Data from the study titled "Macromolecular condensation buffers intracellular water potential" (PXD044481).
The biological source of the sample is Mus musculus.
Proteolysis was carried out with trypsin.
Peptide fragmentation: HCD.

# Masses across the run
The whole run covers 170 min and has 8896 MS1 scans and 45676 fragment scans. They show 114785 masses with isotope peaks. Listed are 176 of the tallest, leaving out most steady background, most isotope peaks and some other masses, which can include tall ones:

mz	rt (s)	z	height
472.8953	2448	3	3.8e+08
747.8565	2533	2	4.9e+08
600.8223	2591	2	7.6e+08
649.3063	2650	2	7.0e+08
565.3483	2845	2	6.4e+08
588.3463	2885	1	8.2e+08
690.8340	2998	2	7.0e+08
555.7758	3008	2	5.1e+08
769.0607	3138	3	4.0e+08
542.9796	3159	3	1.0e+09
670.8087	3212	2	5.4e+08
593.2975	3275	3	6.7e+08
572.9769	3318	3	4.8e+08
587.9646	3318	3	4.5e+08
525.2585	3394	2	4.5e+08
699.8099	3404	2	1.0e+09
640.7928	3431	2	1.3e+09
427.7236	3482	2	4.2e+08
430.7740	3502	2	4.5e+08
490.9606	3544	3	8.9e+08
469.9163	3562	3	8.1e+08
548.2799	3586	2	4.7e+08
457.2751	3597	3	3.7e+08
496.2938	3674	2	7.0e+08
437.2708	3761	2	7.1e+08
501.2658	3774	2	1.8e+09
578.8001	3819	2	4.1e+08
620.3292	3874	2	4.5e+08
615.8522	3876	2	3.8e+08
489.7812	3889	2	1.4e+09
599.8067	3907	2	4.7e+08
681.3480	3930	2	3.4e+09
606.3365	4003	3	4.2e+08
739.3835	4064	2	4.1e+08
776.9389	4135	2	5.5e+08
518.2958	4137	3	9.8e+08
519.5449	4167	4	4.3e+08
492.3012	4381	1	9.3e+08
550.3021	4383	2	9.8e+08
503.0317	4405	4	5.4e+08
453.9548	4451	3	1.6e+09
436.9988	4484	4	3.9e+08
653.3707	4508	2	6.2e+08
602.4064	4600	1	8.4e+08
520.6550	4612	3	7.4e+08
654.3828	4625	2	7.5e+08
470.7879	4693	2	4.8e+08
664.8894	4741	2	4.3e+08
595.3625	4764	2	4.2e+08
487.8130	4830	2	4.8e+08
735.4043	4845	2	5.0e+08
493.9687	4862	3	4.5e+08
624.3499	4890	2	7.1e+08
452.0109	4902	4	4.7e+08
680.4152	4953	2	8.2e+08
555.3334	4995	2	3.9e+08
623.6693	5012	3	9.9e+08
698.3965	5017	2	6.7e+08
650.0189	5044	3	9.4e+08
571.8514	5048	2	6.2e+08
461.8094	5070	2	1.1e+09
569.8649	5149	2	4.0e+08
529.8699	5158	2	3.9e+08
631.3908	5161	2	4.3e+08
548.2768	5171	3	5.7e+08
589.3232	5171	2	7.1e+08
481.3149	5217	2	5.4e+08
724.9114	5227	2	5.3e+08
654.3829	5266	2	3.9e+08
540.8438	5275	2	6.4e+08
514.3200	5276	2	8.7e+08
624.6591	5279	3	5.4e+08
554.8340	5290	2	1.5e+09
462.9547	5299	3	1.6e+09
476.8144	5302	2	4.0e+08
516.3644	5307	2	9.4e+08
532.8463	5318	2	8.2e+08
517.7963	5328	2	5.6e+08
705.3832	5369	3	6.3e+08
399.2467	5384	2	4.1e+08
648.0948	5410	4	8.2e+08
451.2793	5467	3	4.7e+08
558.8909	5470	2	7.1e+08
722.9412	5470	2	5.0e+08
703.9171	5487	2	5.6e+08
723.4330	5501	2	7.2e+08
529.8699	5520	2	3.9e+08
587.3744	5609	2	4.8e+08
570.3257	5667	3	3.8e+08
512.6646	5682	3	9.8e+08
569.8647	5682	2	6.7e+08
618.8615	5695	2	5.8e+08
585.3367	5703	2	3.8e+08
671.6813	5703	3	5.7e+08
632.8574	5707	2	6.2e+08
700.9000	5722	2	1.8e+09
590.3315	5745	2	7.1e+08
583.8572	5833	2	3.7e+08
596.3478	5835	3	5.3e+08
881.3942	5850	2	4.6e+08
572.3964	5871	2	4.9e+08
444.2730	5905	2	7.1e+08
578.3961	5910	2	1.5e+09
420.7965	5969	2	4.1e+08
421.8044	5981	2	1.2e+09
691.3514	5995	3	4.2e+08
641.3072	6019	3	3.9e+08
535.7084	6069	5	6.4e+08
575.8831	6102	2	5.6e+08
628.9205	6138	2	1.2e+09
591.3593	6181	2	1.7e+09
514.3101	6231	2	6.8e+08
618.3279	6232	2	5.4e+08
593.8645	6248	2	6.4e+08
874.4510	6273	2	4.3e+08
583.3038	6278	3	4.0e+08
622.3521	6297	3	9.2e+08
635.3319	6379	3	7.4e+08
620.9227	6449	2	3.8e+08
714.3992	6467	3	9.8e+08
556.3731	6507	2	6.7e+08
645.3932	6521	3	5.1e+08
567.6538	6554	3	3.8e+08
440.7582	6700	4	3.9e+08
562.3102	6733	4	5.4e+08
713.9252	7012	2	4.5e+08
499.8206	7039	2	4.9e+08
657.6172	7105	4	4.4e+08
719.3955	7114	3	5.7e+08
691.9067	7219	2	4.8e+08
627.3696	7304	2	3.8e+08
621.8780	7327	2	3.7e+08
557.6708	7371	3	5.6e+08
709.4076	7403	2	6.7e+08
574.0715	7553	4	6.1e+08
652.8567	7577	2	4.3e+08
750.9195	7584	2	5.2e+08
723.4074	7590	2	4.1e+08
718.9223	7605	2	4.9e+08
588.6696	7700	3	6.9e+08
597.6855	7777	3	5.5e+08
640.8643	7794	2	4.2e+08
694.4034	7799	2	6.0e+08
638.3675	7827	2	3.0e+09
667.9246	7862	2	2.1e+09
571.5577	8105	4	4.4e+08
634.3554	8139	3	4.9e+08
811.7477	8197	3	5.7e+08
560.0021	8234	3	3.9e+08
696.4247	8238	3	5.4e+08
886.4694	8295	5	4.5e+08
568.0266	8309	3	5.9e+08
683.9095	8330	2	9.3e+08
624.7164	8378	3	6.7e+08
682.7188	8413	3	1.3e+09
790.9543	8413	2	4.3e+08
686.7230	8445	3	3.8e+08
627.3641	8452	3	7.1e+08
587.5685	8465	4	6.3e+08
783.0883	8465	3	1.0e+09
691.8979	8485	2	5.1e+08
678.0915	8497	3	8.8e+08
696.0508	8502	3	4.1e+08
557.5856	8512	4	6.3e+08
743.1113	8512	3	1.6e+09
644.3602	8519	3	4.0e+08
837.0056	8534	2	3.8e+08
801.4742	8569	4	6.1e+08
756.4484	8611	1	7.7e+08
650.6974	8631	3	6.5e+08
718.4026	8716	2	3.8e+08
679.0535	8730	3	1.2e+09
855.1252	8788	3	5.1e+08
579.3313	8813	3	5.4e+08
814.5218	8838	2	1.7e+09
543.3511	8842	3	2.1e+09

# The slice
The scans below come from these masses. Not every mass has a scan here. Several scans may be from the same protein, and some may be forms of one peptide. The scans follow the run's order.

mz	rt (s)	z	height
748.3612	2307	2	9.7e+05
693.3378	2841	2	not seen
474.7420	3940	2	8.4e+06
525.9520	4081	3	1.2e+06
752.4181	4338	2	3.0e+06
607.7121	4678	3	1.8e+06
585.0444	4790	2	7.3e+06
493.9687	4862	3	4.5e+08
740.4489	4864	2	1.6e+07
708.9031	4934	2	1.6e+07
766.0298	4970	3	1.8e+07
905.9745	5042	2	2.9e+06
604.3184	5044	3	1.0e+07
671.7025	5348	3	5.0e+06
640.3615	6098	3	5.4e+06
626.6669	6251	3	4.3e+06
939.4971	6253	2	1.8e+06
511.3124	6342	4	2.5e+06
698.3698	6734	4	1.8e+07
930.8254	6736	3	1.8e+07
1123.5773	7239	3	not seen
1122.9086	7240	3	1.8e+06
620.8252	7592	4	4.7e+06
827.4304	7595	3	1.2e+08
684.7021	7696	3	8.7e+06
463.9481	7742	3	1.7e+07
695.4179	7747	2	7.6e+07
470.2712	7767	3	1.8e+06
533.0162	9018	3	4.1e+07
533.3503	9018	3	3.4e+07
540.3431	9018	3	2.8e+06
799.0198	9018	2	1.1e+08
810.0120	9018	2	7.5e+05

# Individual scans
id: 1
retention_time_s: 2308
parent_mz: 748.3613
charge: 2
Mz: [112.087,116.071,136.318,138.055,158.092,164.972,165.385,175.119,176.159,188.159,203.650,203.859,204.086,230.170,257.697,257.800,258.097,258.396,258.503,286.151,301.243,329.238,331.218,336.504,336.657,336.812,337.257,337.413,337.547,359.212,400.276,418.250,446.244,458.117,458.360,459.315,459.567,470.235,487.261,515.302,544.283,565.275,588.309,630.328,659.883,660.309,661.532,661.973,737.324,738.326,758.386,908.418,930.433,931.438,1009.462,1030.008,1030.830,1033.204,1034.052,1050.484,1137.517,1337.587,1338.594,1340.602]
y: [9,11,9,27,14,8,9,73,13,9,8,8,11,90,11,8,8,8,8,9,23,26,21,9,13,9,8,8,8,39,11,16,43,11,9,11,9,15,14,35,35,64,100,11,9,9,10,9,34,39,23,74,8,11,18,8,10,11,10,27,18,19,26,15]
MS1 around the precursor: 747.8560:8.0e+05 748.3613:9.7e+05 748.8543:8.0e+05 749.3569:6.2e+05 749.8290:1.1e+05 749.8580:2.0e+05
Marked peaks: 175.119: y1, 487.261: y4, 588.309: y5, 1050.484: y9, 1137.517: y10, 359.212: b1, 446.244: b2, 630.328: b4, 908.418: b6, 1009.462: b7, 158.092: y1-NH3, 286.151: y2-NH3, 470.235: y4-NH3, 331.218: a1, 418.250: a2, 515.302: a3, 112.087: imm(R-NH3), 230.170: whole tag
Best match: (tmt)-ESPSYDTPSQR, 0.99
From: Sodium bicarbonate cotransporter 3 (Slc4a7, Q8BTY2)

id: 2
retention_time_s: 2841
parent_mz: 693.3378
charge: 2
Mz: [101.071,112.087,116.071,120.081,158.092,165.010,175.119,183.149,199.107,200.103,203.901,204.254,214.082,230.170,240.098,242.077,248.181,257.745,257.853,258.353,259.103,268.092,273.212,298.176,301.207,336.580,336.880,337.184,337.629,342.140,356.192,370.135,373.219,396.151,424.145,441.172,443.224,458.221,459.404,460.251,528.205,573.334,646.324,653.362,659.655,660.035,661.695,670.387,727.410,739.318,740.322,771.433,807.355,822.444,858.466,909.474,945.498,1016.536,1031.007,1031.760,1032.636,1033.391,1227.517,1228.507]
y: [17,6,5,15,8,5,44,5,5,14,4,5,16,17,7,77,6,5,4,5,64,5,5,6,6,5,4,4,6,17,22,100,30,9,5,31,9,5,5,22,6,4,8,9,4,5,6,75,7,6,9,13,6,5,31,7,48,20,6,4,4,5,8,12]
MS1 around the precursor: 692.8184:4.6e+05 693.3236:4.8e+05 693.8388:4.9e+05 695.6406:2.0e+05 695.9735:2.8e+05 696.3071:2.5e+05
Marked peaks: nothing assigned
Best match: no confident match

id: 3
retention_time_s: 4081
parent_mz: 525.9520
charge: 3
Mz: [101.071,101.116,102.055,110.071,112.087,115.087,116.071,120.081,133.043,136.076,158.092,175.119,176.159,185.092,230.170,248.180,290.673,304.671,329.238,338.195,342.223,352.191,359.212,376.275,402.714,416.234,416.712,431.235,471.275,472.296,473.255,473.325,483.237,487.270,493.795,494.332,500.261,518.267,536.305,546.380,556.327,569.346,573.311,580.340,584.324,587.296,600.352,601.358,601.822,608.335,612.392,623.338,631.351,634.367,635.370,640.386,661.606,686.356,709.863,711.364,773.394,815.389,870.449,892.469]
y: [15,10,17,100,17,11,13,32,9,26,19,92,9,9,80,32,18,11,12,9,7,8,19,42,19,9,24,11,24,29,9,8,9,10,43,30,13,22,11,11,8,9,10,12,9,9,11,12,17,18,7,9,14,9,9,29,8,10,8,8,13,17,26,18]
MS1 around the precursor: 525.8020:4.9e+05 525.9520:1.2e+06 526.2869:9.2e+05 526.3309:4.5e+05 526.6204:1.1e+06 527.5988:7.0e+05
Marked peaks: 175.119: y1, 431.235: y4, 518.267: y5, 631.351: y6, 352.191: b4 2+, 416.712: b5 2+, 473.255: b6 2+, 573.311: b8 2+, 601.822: b9 2+, 158.092: y1-NH3, 500.261: y5-H2O, 556.327: b3-H2O, 815.389: b5-NH3, 101.071: imm(Q), 102.055: imm(E), 112.087: imm(R-NH3), 230.170: whole tag
Best match: (tmt)-MRGEEILSGAQR, 0.99
From: Aspartate--tRNA ligase, cytoplasmic (Dars1, Q922B2)

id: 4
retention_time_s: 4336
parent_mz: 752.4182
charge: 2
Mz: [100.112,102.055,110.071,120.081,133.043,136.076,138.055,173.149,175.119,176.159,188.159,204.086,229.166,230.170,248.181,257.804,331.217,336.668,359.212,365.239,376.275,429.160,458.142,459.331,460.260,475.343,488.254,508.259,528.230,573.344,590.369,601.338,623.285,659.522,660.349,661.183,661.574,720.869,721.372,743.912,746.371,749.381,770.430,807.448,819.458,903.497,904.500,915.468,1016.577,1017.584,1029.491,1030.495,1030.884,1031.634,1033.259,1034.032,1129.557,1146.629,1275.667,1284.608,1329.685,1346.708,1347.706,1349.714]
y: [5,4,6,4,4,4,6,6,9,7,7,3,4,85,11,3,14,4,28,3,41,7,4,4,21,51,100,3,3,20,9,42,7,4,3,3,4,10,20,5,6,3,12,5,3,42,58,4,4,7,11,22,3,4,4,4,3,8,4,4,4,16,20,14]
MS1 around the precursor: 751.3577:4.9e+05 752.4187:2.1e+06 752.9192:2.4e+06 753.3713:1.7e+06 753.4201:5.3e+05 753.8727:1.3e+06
Marked peaks: 376.275: y1, 475.343: y2, 590.369: y3, 903.497: y6, 1016.577: y7, 359.212: b1, 488.254: b2, 601.338: b3, 1029.491: b7, 331.217: a1, 460.260: a2, 573.344: a3, 429.160: int(PSED), 528.230: int(PSEDV), 102.055: imm(E), 230.170: whole tag
Best match: (tmt)-EEIPSEDVK(tmt), 0.99
From: Protein O-mannosyl-transferase TMTC3 (Tmtc3, Q8BRH0)

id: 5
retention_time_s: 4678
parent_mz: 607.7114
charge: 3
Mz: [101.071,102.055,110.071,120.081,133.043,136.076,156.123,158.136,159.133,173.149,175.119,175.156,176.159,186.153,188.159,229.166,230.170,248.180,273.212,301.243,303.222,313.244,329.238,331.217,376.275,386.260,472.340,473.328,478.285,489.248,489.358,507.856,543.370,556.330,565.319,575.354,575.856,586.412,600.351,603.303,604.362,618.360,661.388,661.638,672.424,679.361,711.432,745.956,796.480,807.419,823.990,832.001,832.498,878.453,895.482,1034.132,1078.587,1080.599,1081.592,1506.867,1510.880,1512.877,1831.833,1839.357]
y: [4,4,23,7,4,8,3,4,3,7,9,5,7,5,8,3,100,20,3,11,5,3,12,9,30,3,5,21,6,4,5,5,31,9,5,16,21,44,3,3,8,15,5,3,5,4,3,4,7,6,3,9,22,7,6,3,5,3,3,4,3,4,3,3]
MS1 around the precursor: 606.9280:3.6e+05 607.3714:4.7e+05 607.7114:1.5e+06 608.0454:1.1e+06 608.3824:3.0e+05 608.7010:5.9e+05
Marked peaks: 376.275: y1, 489.358: y2, 586.412: y3, 472.340: y4 2+, 507.856: y5 2+, 672.424: y8 2+, 745.956: y9 2+, 331.217: b1, 478.285: b2, 565.319: b3, 679.361: b4, 807.419: b5, 878.453: b6, 618.360: b7 2+, 303.222: a1, 101.071: imm(Q), 120.081: imm(F), 230.170: whole tag
Best match: (tmt)-TFSNQAK(tmt)PLK(tmt), 0.99
From: Nuclear pore complex protein Nup214 (Nup214, Q80U93)

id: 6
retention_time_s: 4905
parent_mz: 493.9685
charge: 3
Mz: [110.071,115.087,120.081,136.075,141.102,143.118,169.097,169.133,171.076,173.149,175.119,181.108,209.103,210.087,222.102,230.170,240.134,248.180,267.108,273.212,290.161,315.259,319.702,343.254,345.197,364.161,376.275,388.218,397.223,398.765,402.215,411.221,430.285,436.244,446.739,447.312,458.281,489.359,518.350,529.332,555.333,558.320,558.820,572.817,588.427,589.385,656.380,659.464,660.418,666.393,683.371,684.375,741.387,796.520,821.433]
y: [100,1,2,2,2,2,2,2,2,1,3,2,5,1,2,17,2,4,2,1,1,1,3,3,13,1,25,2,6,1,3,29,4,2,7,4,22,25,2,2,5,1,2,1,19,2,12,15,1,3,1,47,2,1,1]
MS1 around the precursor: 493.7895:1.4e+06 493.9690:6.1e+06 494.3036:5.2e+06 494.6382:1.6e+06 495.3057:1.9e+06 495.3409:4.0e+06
Marked peaks: 376.275: y1, 489.359: y2, 588.427: y3, 659.464: y4, 796.520: y5, 398.765: y5 2+, 345.197: b1, 458.281: b2, 555.333: b3, 684.375: b4, 821.433: b5, 411.221: b5 2+, 446.739: b6 2+, 402.215: b5-H2O 2+, 430.285: a2, 656.380: a4, 181.108: int(HA-CO), 209.103: int(HA), 267.108: int(EH), 364.161: int(PEH), 110.071: imm(H), 230.170: whole tag
Best match: (tmt)-DLPEHAVLK(tmt), 0.99
From: Heterogeneous nuclear ribonucleoprotein U (Hnrnpu, Q8VEK3)

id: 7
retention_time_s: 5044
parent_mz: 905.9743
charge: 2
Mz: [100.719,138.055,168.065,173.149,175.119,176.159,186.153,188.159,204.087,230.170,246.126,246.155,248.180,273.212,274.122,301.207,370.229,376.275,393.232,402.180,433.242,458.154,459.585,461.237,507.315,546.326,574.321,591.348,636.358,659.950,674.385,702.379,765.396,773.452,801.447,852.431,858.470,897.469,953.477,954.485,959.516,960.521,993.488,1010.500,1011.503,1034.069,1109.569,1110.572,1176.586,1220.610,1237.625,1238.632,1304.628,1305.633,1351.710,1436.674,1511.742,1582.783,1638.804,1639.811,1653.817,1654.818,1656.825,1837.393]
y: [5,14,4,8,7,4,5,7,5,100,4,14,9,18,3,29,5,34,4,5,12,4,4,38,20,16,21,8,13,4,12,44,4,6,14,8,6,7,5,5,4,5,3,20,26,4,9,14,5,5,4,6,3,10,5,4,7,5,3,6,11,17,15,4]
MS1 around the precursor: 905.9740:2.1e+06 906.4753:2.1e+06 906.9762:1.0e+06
Marked peaks: 376.275: y1, 507.315: y2, 636.358: y3, 765.396: y4, 852.431: y5, 953.477: y6, 1010.500: y7, 1109.569: y8, 1237.625: y9, 301.207: b1, 461.237: b2, 574.321: b3, 702.379: b4, 801.447: b5, 858.470: b6, 959.516: b7, 1304.628: b10, 1220.610: y9-NH3, 273.212: a1, 433.242: a2, 546.326: a3, 674.385: a4, 773.452: a5, 897.469: parent-NH3 2+, 246.126: int(C(cam)L-CO), 274.122: int(C(cam)L), 402.180: int(C(cam)LQ), 230.170: whole tag, 954.485: y6 M+1, 1011.503: y7 M+1
Best match: (tmt)-AC(cam)LQVGTSEEMK(tmt), 0.99
From: Nuclear pore complex protein Nup214 (Nup214, Q80U93)

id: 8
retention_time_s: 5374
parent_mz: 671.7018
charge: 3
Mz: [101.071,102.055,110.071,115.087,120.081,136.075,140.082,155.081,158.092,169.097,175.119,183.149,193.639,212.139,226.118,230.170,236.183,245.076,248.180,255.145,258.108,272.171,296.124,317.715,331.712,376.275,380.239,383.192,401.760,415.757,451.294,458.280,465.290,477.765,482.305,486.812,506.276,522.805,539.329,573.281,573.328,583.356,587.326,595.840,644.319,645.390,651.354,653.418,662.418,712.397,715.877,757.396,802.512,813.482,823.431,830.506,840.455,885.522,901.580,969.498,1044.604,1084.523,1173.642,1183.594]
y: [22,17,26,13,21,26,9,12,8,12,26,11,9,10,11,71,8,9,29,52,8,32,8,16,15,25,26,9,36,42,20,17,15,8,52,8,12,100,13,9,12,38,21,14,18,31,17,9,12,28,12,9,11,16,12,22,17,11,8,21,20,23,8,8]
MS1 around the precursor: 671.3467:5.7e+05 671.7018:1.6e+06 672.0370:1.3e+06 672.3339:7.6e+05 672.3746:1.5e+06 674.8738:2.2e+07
Marked peaks: 175.119: y1, 272.171: y2, 482.305: y4, 583.356: y5, 712.397: y6, 840.455: y7, 969.498: y8, 1084.523: y9, 1183.594: y10, 193.639: b1 2+, 662.418: b3, 331.712: b3 2+, 380.239: b4 2+, 830.506: b5, 415.757: b5 2+, 465.290: b6 2+, 1044.604: b7, 522.805: b7 2+, 1173.642: b8, 587.326: b8 2+, 651.354: b9 2+, 715.877: b10 2+, 158.092: y1-NH3, 255.145: y2-NH3, 823.431: y7-NH3, 645.390: b3-NH3, 813.482: b5-NH3, 757.396: b11-H2O 2+, 802.512: a5, 169.097: int(PA), 245.076: int(DE), 258.108: int(EQ), 383.192: int(PAVD), 101.071: imm(Q), 102.055: imm(E), 136.075: imm(Y), 230.170: whole tag
Best match: (tmt)-RLYPAVDEQETPLPR, 0.99
From: Ran-binding protein 9 (Ranbp9, P69566)

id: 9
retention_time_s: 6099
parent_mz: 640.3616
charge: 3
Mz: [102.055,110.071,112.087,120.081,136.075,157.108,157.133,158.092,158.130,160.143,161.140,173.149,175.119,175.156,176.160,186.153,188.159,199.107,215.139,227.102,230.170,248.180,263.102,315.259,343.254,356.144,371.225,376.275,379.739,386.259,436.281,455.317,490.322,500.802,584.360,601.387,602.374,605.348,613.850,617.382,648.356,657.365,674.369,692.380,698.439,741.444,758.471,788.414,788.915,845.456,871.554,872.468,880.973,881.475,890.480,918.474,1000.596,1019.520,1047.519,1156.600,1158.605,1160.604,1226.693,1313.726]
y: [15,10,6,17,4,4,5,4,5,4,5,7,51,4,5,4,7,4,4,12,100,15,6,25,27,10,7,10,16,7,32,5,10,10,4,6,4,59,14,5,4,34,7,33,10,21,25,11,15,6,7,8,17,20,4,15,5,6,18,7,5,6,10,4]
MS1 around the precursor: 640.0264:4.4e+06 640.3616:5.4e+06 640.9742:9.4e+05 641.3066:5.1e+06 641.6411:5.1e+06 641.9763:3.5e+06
Marked peaks: 175.119: y1, 758.471: y4, 379.739: y4 2+, 871.554: y5, 436.281: y5 2+, 1000.596: y6, 500.802: y6 2+, 1226.693: y8, 613.850: y8 2+, 1313.726: y9, 657.365: y9 2+, 788.414: y11 2+, 343.254: b1, 490.322: b2, 605.348: b3, 692.380: b4, 918.474: b6, 1047.519: b7, 1160.604: b8, 157.108: y1-H2O, 158.092: y1-NH3, 741.444: y4-NH3, 371.225: y4-NH3 2+, 648.356: y9-H2O 2+, 674.369: b4-H2O, 315.259: a1, 890.480: a6, 1019.520: a7, 199.107: int(PE-CO), 227.102: int(PE), 263.102: int(FD), 356.144: int(PEE), 455.317: int(PK(tmt)), 584.360: int(PK(tmt)E), 102.055: imm(E), 112.087: imm(R-NH3), 120.081: imm(F), 230.170: whole tag, 788.915: y11 2+ M+1
Best match: (tmt)-IFDSPEELPK(tmt)ER isolated at M+1, 0.99
From: Nuclear pore complex protein Nup214 (Nup214, Q80U93)

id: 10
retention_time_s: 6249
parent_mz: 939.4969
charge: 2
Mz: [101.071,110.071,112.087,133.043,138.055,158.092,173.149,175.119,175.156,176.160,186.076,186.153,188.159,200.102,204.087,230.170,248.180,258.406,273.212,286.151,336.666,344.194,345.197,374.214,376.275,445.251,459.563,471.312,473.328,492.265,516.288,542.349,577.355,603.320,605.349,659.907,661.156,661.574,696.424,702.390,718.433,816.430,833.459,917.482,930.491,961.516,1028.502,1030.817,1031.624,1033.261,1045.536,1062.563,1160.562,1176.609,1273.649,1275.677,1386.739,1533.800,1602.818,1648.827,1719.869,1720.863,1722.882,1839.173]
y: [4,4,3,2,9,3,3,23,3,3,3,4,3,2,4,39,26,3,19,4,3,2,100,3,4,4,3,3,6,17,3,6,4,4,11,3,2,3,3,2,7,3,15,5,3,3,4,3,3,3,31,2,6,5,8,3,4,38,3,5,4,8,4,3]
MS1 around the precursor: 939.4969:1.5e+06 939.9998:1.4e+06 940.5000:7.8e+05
Marked peaks: 175.119: y1, 374.214: y3, 445.251: y4, 516.288: y5, 603.320: y6, 702.390: y7, 816.430: y8, 917.482: y9, 1045.536: y10, 1160.562: y11, 1273.649: y12, 1386.739: y13, 1533.800: y14, 345.197: b1, 492.265: b2, 605.349: b3, 718.433: b4, 833.459: b5, 961.516: b6, 1062.563: b7, 1176.609: b8, 1275.677: b9, 158.092: y1-NH3, 286.151: y2-NH3, 1028.502: y10-NH3, 577.355: a3, 930.491: parent-H2O 2+, 200.102: int(AQ), 101.071: imm(Q), 112.087: imm(R-NH3), 230.170: whole tag
Best match: (tmt)-N(deam)FILDQTNVSAAAQR, 0.99
From: Heterogeneous nuclear ribonucleoprotein U (Hnrnpu, Q8VEK3)

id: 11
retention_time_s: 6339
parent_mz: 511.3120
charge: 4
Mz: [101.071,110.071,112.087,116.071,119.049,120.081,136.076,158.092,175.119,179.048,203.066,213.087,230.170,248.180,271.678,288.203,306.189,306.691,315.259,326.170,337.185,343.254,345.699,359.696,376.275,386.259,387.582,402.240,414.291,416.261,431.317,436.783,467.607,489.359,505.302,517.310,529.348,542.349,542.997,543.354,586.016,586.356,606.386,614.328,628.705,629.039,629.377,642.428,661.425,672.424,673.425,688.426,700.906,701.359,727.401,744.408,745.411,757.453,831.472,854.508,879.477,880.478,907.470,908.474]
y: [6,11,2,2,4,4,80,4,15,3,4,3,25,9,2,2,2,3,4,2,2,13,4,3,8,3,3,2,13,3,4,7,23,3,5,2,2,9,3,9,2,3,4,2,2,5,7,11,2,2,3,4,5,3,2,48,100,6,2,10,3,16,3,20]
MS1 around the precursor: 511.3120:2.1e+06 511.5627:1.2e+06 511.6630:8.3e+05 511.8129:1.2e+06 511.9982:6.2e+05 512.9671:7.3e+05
Marked peaks: 175.119: y1, 288.203: y2, 416.261: y3, 529.348: y4, 642.428: y5, 757.453: y6, 854.508: y7, 606.386: y8 2+, 517.310: b2, 359.696: b4 2+, 831.472: b5, 700.906: b8 2+, 467.607: b8 3+, 505.302: b9 3+, 542.997: b10 3+, 158.092: y1-NH3, 614.328: b3-NH3, 701.359: b4-NH3, 586.356: b6-NH3 2+, 101.071: imm(Q), 112.087: imm(R-NH3), 230.170: whole tag
Best match: (tmt)-RMNSIK(tmt)PDLIQLR, 0.99
From: Phosphatidylinositol 3-kinase regulatory subunit alpha (Pik3r1, P26450)

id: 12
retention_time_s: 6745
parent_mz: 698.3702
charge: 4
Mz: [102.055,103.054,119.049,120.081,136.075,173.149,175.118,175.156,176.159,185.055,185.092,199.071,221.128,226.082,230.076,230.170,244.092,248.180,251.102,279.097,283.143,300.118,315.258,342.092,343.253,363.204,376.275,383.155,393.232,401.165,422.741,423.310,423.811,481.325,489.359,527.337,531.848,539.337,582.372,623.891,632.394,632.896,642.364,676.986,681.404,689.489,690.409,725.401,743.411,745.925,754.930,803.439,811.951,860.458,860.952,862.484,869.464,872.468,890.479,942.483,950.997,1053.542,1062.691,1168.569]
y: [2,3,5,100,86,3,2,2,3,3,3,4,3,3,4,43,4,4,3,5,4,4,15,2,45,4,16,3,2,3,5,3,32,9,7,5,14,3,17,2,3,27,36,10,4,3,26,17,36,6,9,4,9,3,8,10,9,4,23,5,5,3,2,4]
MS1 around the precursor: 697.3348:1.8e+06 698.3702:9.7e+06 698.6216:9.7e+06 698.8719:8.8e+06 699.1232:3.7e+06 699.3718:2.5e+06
Marked peaks: 376.275: y1, 489.359: y2, 423.811: y3 2+, 481.325: y4 2+, 1062.691: y5, 531.848: y5 2+, 582.372: y6 2+, 632.896: y7 2+, 690.409: y8 2+, 754.930: y9 2+, 811.951: y10 2+, 869.464: y11 2+, 950.997: y12 2+, 343.253: b1, 527.337: b3, 642.364: b4, 743.411: b5, 890.479: b6, 1053.542: b7, 1168.569: b8, 623.891: y7-H2O 2+, 681.404: y8-H2O 2+, 745.925: y9-H2O 2+, 803.439: y10-NH3 2+, 860.458: y11-H2O 2+, 860.952: y11-NH3 2+, 942.483: y12-NH3 2+, 725.401: b5-H2O, 872.468: b6-H2O, 315.258: a1, 862.484: a6, 185.092: int(PS), 226.082: int(NE-H2O), 230.076: int(DN), 244.092: int(NE), 251.102: int(YD-CO), 279.097: int(YD), 300.118: int(PSD), 401.165: int(PSDT), 102.055: imm(E), 120.081: imm(F), 136.075: imm(Y), 230.170: whole tag
Best match: (tmt)-IPSDTFYDNEDTTTDK(tmt)LK(tmt), 0.99
From: Dystroglycan 1 (Dag1, Q62165)

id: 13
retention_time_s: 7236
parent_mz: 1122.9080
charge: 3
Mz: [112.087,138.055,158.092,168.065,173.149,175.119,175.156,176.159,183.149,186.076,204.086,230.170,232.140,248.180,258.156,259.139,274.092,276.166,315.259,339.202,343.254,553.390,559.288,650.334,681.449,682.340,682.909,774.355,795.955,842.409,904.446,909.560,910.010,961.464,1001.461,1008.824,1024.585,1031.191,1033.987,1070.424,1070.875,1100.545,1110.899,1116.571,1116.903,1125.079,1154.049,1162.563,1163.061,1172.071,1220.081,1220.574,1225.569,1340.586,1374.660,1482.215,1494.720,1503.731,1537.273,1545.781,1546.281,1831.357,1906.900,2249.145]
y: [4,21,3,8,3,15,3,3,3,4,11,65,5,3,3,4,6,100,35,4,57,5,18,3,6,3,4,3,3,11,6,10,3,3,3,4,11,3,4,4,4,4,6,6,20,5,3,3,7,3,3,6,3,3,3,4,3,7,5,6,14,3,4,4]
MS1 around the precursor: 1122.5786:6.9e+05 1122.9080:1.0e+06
Marked peaks: 175.119: y1, 276.166: y2, 904.446: y8, 559.288: y10 2+, 774.355: y14 2+, 1001.461: y18 2+, 343.254: b1, 553.390: b3, 681.449: b4, 909.560: b6, 1024.585: b7, 682.909: b10 2+, 795.955: b12 2+, 910.010: b14 2+, 2249.145: b18, 1125.079: b18 2+, 1545.781: b26 2+, 158.092: y1-NH3, 258.156: y2-H2O, 259.139: y2-NH3, 1100.545: y10-NH3, 1162.563: y21-H2O 2+, 1163.061: y21-NH3 2+, 1220.081: y22-H2O 2+, 1220.574: y22-NH3 2+, 1503.731: y27-NH3 2+, 1537.273: b26-NH3 2+, 315.259: a1, 1116.571: parent-H2O 3+, 1116.903: parent-NH3 3+, 339.202: int(PLQ), 682.340: int(PLQLDD), 112.087: imm(R-NH3), 230.170: whole tag, 1546.281: b26 2+ M+1
Best match: (tmt)-LPLQLDDAIRPEVEGEEDGRATVNQDTR isolated at M+1, 0.90
From: Aspartate--tRNA ligase, cytoplasmic (Dars1, Q922B2)

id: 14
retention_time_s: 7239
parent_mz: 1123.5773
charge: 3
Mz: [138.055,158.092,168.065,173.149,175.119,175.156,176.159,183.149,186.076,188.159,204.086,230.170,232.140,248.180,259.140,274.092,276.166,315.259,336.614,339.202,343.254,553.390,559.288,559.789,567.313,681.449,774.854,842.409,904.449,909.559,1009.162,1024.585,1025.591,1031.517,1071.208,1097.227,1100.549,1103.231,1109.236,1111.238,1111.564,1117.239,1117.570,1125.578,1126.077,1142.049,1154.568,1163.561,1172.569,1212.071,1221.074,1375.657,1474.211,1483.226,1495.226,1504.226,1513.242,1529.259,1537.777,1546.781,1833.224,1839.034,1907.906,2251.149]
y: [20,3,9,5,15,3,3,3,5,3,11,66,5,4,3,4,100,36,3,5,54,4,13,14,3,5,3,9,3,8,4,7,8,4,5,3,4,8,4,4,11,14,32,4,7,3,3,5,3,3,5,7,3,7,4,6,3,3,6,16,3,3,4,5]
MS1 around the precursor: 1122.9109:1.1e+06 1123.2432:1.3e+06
Marked peaks: 175.119: y1, 276.166: y2, 904.449: y8, 1117.570: y10, 559.288: y10 2+, 343.254: b1, 553.390: b3, 681.449: b4, 909.559: b6, 1024.585: b7, 158.092: y1-NH3, 259.140: y2-NH3, 1100.549: y10-NH3, 315.259: a1, 339.202: int(PLQ), 567.313: int(PLQLD), 230.170: whole tag, 559.789: y10 2+ M+1, 1025.591: b7 M+1
Best match: (tmt)-LPLQLDDAIRPEVEGEEDGRATVNQDTR isolated at M+3, 0.90
From: Aspartate--tRNA ligase, cytoplasmic (Dars1, Q922B2)

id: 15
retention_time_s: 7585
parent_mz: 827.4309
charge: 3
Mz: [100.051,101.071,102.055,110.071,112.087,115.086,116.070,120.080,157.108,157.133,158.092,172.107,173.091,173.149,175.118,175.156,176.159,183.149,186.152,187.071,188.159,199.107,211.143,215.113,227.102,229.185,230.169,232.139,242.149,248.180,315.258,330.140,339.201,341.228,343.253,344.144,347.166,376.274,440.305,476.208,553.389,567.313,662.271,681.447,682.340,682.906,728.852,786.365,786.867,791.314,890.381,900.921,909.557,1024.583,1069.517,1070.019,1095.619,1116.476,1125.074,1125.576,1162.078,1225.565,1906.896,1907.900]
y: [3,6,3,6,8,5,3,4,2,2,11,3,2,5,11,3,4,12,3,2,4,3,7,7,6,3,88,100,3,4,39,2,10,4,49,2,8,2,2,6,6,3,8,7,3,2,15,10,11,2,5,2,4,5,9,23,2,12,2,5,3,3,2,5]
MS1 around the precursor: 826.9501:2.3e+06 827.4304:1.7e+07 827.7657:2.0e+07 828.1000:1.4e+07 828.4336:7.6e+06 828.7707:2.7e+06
Marked peaks: 175.118: y1, 232.139: y2, 347.166: y3, 476.208: y4, 662.271: y6, 791.314: y7, 890.381: y8, 1116.476: y10, 728.852: y13 2+, 786.365: y14 2+, 1069.517: y19 2+, 343.253: b1, 440.305: b2, 553.389: b3, 681.447: b4, 909.557: b6, 1024.583: b7, 1095.619: b8, 682.906: b10 2+, 1125.074: b18 2+, 157.108: y1-H2O, 158.092: y1-NH3, 215.113: y2-NH3, 330.140: y3-NH3, 315.258: a1, 183.149: int(PL-CO), 187.071: int(DA), 199.107: int(PE-CO), 211.143: int(PL), 227.102: int(PE), 242.149: int(LQ), 339.201: int(PLQ), 341.228: int(AIR), 344.144: int(LDD), 567.313: int(PLQLD), 682.340: int(PLQLDD), 101.071: imm(Q), 102.055: imm(E), 112.087: imm(R-NH3), 230.169: whole tag, 786.867: y14 2+ M+1, 1070.019: y19 2+ M+1, 1125.576: b18 2+ M+1
Best match: (tmt)-LPLQLDDAIRPEVEGEEDGR, 0.99
From: Aspartate--tRNA ligase, cytoplasmic (Dars1, Q922B2)

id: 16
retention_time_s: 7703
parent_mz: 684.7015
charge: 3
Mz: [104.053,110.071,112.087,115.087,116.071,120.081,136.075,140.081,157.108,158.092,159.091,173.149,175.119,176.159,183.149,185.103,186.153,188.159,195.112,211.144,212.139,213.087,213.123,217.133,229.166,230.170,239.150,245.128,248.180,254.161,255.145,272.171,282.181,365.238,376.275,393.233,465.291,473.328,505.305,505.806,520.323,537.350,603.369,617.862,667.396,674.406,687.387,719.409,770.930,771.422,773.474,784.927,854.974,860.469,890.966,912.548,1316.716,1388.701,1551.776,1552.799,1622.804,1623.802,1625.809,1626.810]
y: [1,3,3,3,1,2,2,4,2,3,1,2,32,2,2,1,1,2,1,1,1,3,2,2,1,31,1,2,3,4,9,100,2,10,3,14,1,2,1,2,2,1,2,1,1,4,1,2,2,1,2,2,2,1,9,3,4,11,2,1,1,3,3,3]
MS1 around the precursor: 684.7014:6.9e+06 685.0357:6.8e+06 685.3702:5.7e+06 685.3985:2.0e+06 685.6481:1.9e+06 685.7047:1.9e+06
Marked peaks: 175.119: y1, 272.171: y2, 393.233: b1, 603.369: b3, 674.406: b4, 773.474: b5, 465.291: b6 2+, 719.409: b10 2+, 784.927: b11 2+, 890.966: b13 2+, 157.108: y1-H2O, 158.092: y1-NH3, 254.161: y2-H2O, 255.145: y2-NH3, 912.548: b6-NH3, 505.305: b7-NH3 2+, 365.238: a1, 183.149: int(PL-CO), 211.144: int(PL), 213.087: int(PD), 217.133: int(PF-CO), 245.128: int(PF), 282.181: int(PLA), 537.350: int(PLAVR), 104.053: imm(M), 112.087: imm(R-NH3), 120.081: imm(F), 136.075: imm(Y), 230.170: whole tag
Best match: (tmt)-YPLAVRPFYTMPDPR, 0.99
From: Aspartate--tRNA ligase, cytoplasmic (Dars1, Q922B2)

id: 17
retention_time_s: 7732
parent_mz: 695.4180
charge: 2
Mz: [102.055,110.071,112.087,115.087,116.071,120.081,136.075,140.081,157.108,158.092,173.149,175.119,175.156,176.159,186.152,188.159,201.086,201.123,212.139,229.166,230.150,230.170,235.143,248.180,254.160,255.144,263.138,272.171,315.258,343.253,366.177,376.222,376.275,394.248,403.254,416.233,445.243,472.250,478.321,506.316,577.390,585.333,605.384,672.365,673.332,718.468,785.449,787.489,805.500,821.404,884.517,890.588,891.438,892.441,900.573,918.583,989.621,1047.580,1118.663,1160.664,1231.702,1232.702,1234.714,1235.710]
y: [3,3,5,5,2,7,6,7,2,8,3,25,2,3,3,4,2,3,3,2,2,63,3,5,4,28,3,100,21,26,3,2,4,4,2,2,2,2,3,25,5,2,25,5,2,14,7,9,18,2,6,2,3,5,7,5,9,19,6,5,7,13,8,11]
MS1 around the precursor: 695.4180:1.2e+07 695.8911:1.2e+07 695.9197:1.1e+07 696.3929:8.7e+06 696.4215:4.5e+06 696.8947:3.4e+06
Marked peaks: 175.119: y1, 272.171: y2, 472.250: y4, 585.333: y5, 672.365: y6, 785.449: y7, 884.517: y8, 1047.580: y9, 343.253: b1, 506.316: b2, 605.384: b3, 718.468: b4, 805.500: b5, 918.583: b6, 989.621: b7, 1118.663: b8, 157.108: y1-H2O, 158.092: y1-NH3, 254.160: y2-H2O, 255.144: y2-NH3, 787.489: b5-H2O, 900.573: b6-H2O, 315.258: a1, 478.321: a2, 577.390: a3, 890.588: a6, 201.086: int(AE), 201.123: int(IS), 235.143: int(YV-CO), 263.138: int(YV), 376.222: int(YVI), 102.055: imm(E), 112.087: imm(R-NH3), 136.075: imm(Y), 230.170: whole tag
Best match: (tmt)-IYVISLAEPR, 0.99
From: Aspartate--tRNA ligase, cytoplasmic (Dars1, Q922B2)

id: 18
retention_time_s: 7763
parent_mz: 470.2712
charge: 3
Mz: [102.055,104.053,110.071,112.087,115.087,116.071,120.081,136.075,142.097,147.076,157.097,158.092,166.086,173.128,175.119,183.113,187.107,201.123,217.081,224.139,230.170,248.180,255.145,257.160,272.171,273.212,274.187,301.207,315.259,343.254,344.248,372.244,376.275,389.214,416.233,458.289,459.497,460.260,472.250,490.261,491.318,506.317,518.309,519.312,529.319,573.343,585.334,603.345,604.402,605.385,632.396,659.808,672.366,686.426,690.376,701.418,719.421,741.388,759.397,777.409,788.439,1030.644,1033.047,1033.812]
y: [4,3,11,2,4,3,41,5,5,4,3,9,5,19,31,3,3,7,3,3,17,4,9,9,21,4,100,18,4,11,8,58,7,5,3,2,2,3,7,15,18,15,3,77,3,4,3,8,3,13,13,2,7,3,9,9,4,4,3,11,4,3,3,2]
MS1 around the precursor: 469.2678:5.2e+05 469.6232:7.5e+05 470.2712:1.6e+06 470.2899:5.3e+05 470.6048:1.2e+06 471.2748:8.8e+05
Marked peaks: 175.119: y1, 274.187: y2, 389.214: y3, 490.261: y4, 603.345: y5, 690.376: y6, 777.409: y7, 301.207: b1, 372.244: b2, 519.312: b3, 632.396: b4, 719.421: b5, 158.092: y1-NH3, 257.160: y2-NH3, 472.250: y4-H2O, 585.334: y5-H2O, 672.366: y6-H2O, 759.397: y7-H2O, 701.418: b5-H2O, 273.212: a1, 344.248: a2, 491.318: a3, 604.402: a4, 173.128: int(LS-CO), 183.113: int(LS-H2O), 201.123: int(LS), 217.081: int(TD), 112.087: imm(R-NH3), 120.081: imm(F), 230.170: whole tag
Best match: (tmt)-AAFLSSLTDVR, 0.99
From: Vacuolar protein sorting-associated protein 51 homolog (Vps51, Q3UVL4)

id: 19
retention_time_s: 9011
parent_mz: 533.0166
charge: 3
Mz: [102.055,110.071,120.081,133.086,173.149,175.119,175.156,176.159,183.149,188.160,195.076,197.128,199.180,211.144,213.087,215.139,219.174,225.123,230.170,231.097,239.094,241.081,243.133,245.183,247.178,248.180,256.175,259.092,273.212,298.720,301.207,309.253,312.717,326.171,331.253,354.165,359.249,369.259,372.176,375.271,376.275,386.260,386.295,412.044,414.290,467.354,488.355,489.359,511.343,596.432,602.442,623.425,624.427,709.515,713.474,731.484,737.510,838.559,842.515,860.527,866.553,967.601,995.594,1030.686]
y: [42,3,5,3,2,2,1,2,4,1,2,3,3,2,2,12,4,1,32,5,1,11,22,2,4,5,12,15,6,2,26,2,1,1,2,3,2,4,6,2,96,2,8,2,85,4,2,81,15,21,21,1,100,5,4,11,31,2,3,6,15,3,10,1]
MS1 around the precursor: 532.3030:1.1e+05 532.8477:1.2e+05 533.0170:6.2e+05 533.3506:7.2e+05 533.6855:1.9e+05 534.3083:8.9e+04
Marked peaks: 376.275: y1, 489.359: y2, 245.183: y2 2+, 602.442: y3, 731.484: y4, 860.527: y5, 301.207: b1, 414.290: b2, 511.343: b3, 624.427: b4, 737.510: b5, 866.553: b6, 995.594: b7, 359.249: y1-NH3, 713.474: y4-H2O, 842.515: y5-H2O, 273.212: a1, 386.295: a2, 596.432: a4, 709.515: a5, 838.559: a6, 967.601: a7, 183.149: int(LP-CO), 211.144: int(LP), 215.139: int(LE-CO), 225.123: int(LE-H2O), 231.097: int(EE-CO), 241.081: int(EE-H2O), 243.133: int(LE), 259.092: int(EE), 354.165: int(LEE-H2O), 372.176: int(LEE), 102.055: imm(E), 230.170: whole tag
Best match: (tmt)-ALPILEELLK(tmt), 0.99
From: Protein O-mannosyl-transferase TMTC3 (Tmtc3, Q8BRH0)

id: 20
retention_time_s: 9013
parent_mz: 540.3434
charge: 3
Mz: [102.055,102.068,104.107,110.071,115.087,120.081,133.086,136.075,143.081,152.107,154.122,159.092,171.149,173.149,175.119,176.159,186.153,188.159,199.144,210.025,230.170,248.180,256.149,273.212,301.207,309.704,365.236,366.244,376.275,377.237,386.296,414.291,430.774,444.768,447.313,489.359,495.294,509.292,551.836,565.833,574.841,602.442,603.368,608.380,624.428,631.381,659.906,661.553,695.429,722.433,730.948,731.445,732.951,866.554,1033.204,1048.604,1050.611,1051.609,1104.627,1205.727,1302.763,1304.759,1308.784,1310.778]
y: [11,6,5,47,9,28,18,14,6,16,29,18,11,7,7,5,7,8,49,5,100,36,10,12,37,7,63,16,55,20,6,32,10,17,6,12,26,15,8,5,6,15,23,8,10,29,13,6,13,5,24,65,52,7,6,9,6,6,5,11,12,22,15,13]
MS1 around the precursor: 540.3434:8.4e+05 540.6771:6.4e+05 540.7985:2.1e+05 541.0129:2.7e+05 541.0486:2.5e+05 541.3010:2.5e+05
Relative to scan 19, this peptide measures about 21.98 Da heavier. Recurring here: scan 19's b1, b2, b4, y1, y2 and y3.
Marked peaks: 376.275: y1, 489.359: y2, 602.442: y3, 366.244: y4 2+, 1205.727: y8, 603.368: y8 2+, 659.906: y9 2+, 301.207: b1, 414.291: b2, 624.428: b4, 273.212: a1, 386.296: a2, 102.055: imm(E), 230.170: whole tag
Best match: (tmt)-ALPILEELLK(tmt), carrying a sodium ion in place of a proton (+21.982 Da) at an undetermined site, 0.90
From: Protein O-mannosyl-transferase TMTC3 (Tmtc3, Q8BRH0)

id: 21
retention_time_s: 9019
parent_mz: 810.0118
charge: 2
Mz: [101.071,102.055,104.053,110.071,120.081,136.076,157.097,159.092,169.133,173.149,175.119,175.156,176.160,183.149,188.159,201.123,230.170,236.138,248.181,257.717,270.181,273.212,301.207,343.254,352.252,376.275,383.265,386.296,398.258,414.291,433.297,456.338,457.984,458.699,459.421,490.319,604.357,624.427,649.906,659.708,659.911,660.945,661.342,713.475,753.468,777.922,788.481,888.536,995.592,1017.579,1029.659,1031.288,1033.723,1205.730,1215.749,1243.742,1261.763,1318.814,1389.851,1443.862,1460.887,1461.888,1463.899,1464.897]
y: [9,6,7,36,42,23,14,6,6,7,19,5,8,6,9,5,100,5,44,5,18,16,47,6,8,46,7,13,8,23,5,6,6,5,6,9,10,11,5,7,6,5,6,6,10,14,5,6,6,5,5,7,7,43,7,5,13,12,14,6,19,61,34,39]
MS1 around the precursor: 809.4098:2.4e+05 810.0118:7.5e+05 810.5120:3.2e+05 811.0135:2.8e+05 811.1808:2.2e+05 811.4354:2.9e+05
Same neutral mass as scan 20, in a different charge state and at about the same time. A modification may sit on another residue here, which would move the fragments between the two sites. Recurring here: that scan's b1, b2, b4, y1, y8 and y9 2+.
Marked peaks: 376.275: y1, 753.468: y4, 995.592: y6, 1205.730: y8, 1318.814: y9, 659.911: y9 2+, 301.207: b1, 414.291: b2, 624.427: b4, 1017.579: b7, 1243.742: b9, 273.212: a1, 386.296: a2, 1215.749: a9, 102.055: imm(E), 230.170: whole tag
Best match: (tmt)-ALPILEELLK(tmt) and a sodium ion in place of a proton (+21.982 Da), position not fixed by the fragments, 0.90
From: Protein O-mannosyl-transferase TMTC3 (Tmtc3, Q8BRH0)

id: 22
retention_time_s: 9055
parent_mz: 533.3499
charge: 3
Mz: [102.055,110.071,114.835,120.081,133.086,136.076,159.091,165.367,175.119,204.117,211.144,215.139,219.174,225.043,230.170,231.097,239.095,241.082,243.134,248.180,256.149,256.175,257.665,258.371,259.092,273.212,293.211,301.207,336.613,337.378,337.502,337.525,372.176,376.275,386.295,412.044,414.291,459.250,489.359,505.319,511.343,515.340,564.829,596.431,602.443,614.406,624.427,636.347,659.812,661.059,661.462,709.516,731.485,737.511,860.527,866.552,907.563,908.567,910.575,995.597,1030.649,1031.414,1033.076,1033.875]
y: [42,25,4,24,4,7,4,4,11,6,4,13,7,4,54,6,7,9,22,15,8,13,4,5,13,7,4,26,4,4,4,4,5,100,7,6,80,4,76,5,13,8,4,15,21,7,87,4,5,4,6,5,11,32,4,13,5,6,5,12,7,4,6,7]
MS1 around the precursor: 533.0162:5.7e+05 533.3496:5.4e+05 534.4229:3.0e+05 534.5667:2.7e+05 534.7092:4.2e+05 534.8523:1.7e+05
Marked peaks: 376.275: y1, 489.359: y2, 602.443: y3, 731.485: y4, 860.527: y5, 301.207: b1, 414.291: b2, 511.343: b3, 624.427: b4, 737.511: b5, 866.552: b6, 995.597: b7, 293.211: y3-NH3 2+, 273.212: a1, 386.295: a2, 596.431: a4, 709.516: a5, 211.144: int(LP), 215.139: int(LE-CO), 231.097: int(EE-CO), 241.082: int(EE-H2O), 243.134: int(LE), 259.092: int(EE), 372.176: int(LEE), 102.055: imm(E), 230.170: whole tag
Best match: (tmt)-ALPILEELLK(tmt) isolated at M+1, 0.99
From: Protein O-mannosyl-transferase TMTC3 (Tmtc3, Q8BRH0)

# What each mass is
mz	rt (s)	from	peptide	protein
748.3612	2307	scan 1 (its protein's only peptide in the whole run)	(tmt)-ESPSYDTPSQR	Slc4a7 (rests on one peptide)
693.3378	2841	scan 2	unknown	-
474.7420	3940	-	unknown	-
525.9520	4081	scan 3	(tmt)-MRGEEILSGAQR	Dars1
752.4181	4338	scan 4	(tmt)-EEIPSEDVK(tmt)	Tmtc3
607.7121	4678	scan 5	(tmt)-TFSNQAK(tmt)PLK(tmt)	Nup214
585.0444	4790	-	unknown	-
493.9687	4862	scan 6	(tmt)-DLPEHAVLK(tmt)	Hnrnpu
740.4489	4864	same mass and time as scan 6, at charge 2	(tmt)-DLPEHAVLK(tmt)	Hnrnpu
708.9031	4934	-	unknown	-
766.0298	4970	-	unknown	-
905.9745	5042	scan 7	(tmt)-AC(cam)LQVGTSEEMK(tmt)	Nup214
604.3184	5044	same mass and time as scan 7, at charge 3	(tmt)-AC(cam)LQVGTSEEMK(tmt)	Nup214
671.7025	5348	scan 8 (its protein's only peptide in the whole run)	(tmt)-RLYPAVDEQETPLPR	Ranbp9 (rests on one peptide)
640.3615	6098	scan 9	(tmt)-IFDSPEELPK(tmt)ER isolated at M+1	Nup214
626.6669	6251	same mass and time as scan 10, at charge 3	(tmt)-N(deam)FILDQTNVSAAAQR	Hnrnpu
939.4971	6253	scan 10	(tmt)-N(deam)FILDQTNVSAAAQR	Hnrnpu
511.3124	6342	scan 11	(tmt)-RMNSIK(tmt)PDLIQLR	Pik3r1
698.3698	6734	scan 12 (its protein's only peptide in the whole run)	(tmt)-IPSDTFYDNEDTTTDK(tmt)LK(tmt)	Dag1 (rests on one peptide)
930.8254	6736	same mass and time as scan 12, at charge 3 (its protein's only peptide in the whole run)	(tmt)-IPSDTFYDNEDTTTDK(tmt)LK(tmt)	Dag1 (rests on one peptide)
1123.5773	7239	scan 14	(tmt)-LPLQLDDAIRPEVEGEEDGRATVNQDTR isolated at M+3	Dars1
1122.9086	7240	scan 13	(tmt)-LPLQLDDAIRPEVEGEEDGRATVNQDTR isolated at M+1	Dars1
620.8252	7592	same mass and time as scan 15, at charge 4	(tmt)-LPLQLDDAIRPEVEGEEDGR	Dars1
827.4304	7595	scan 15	(tmt)-LPLQLDDAIRPEVEGEEDGR	Dars1
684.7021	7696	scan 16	(tmt)-YPLAVRPFYTMPDPR	Dars1
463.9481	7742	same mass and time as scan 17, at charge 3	(tmt)-IYVISLAEPR	Dars1
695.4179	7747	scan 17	(tmt)-IYVISLAEPR	Dars1
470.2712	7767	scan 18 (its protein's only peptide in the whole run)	(tmt)-AAFLSSLTDVR	Vps51 (rests on one peptide)
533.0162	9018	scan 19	(tmt)-ALPILEELLK(tmt)	Tmtc3
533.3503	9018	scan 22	(tmt)-ALPILEELLK(tmt) isolated at M+1	Tmtc3
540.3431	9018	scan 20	(tmt)-ALPILEELLK(tmt), carrying a sodium ion in place of a proton (+21.982 Da) at an undetermined site	Tmtc3
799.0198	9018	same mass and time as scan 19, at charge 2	(tmt)-ALPILEELLK(tmt)	Tmtc3
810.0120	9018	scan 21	(tmt)-ALPILEELLK(tmt), carrying a sodium ion in place of a proton (+21.982 Da) at an undetermined site	Tmtc3

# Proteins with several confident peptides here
- Scans 3, 13, 14, 15, 16 and 17: 5 peptides of Aspartate--tRNA ligase, cytoplasmic (Dars1, Q922B2). These scans cover residues 142-179, 394-408 and 420-431 of its 501 residues.
- Scans 4, 19, 20, 21 and 22: 2 peptides of Protein O-mannosyl-transferase TMTC3 (Tmtc3, Q8BRH0). These scans cover residues 726-735 and 846-854 of its 920 residues.
- Scans 5, 7 and 9: 3 peptides of Nuclear pore complex protein Nup214 (Nup214, Q80U93). These scans cover residues 27-38, 127-136 and 721-732 of its 2085 residues.
- Scans 6 and 10: 2 peptides of Heterogeneous nuclear ribonucleoprotein U (Hnrnpu, Q8VEK3). These scans cover residues 552-566 and 603-611 of its 800 residues.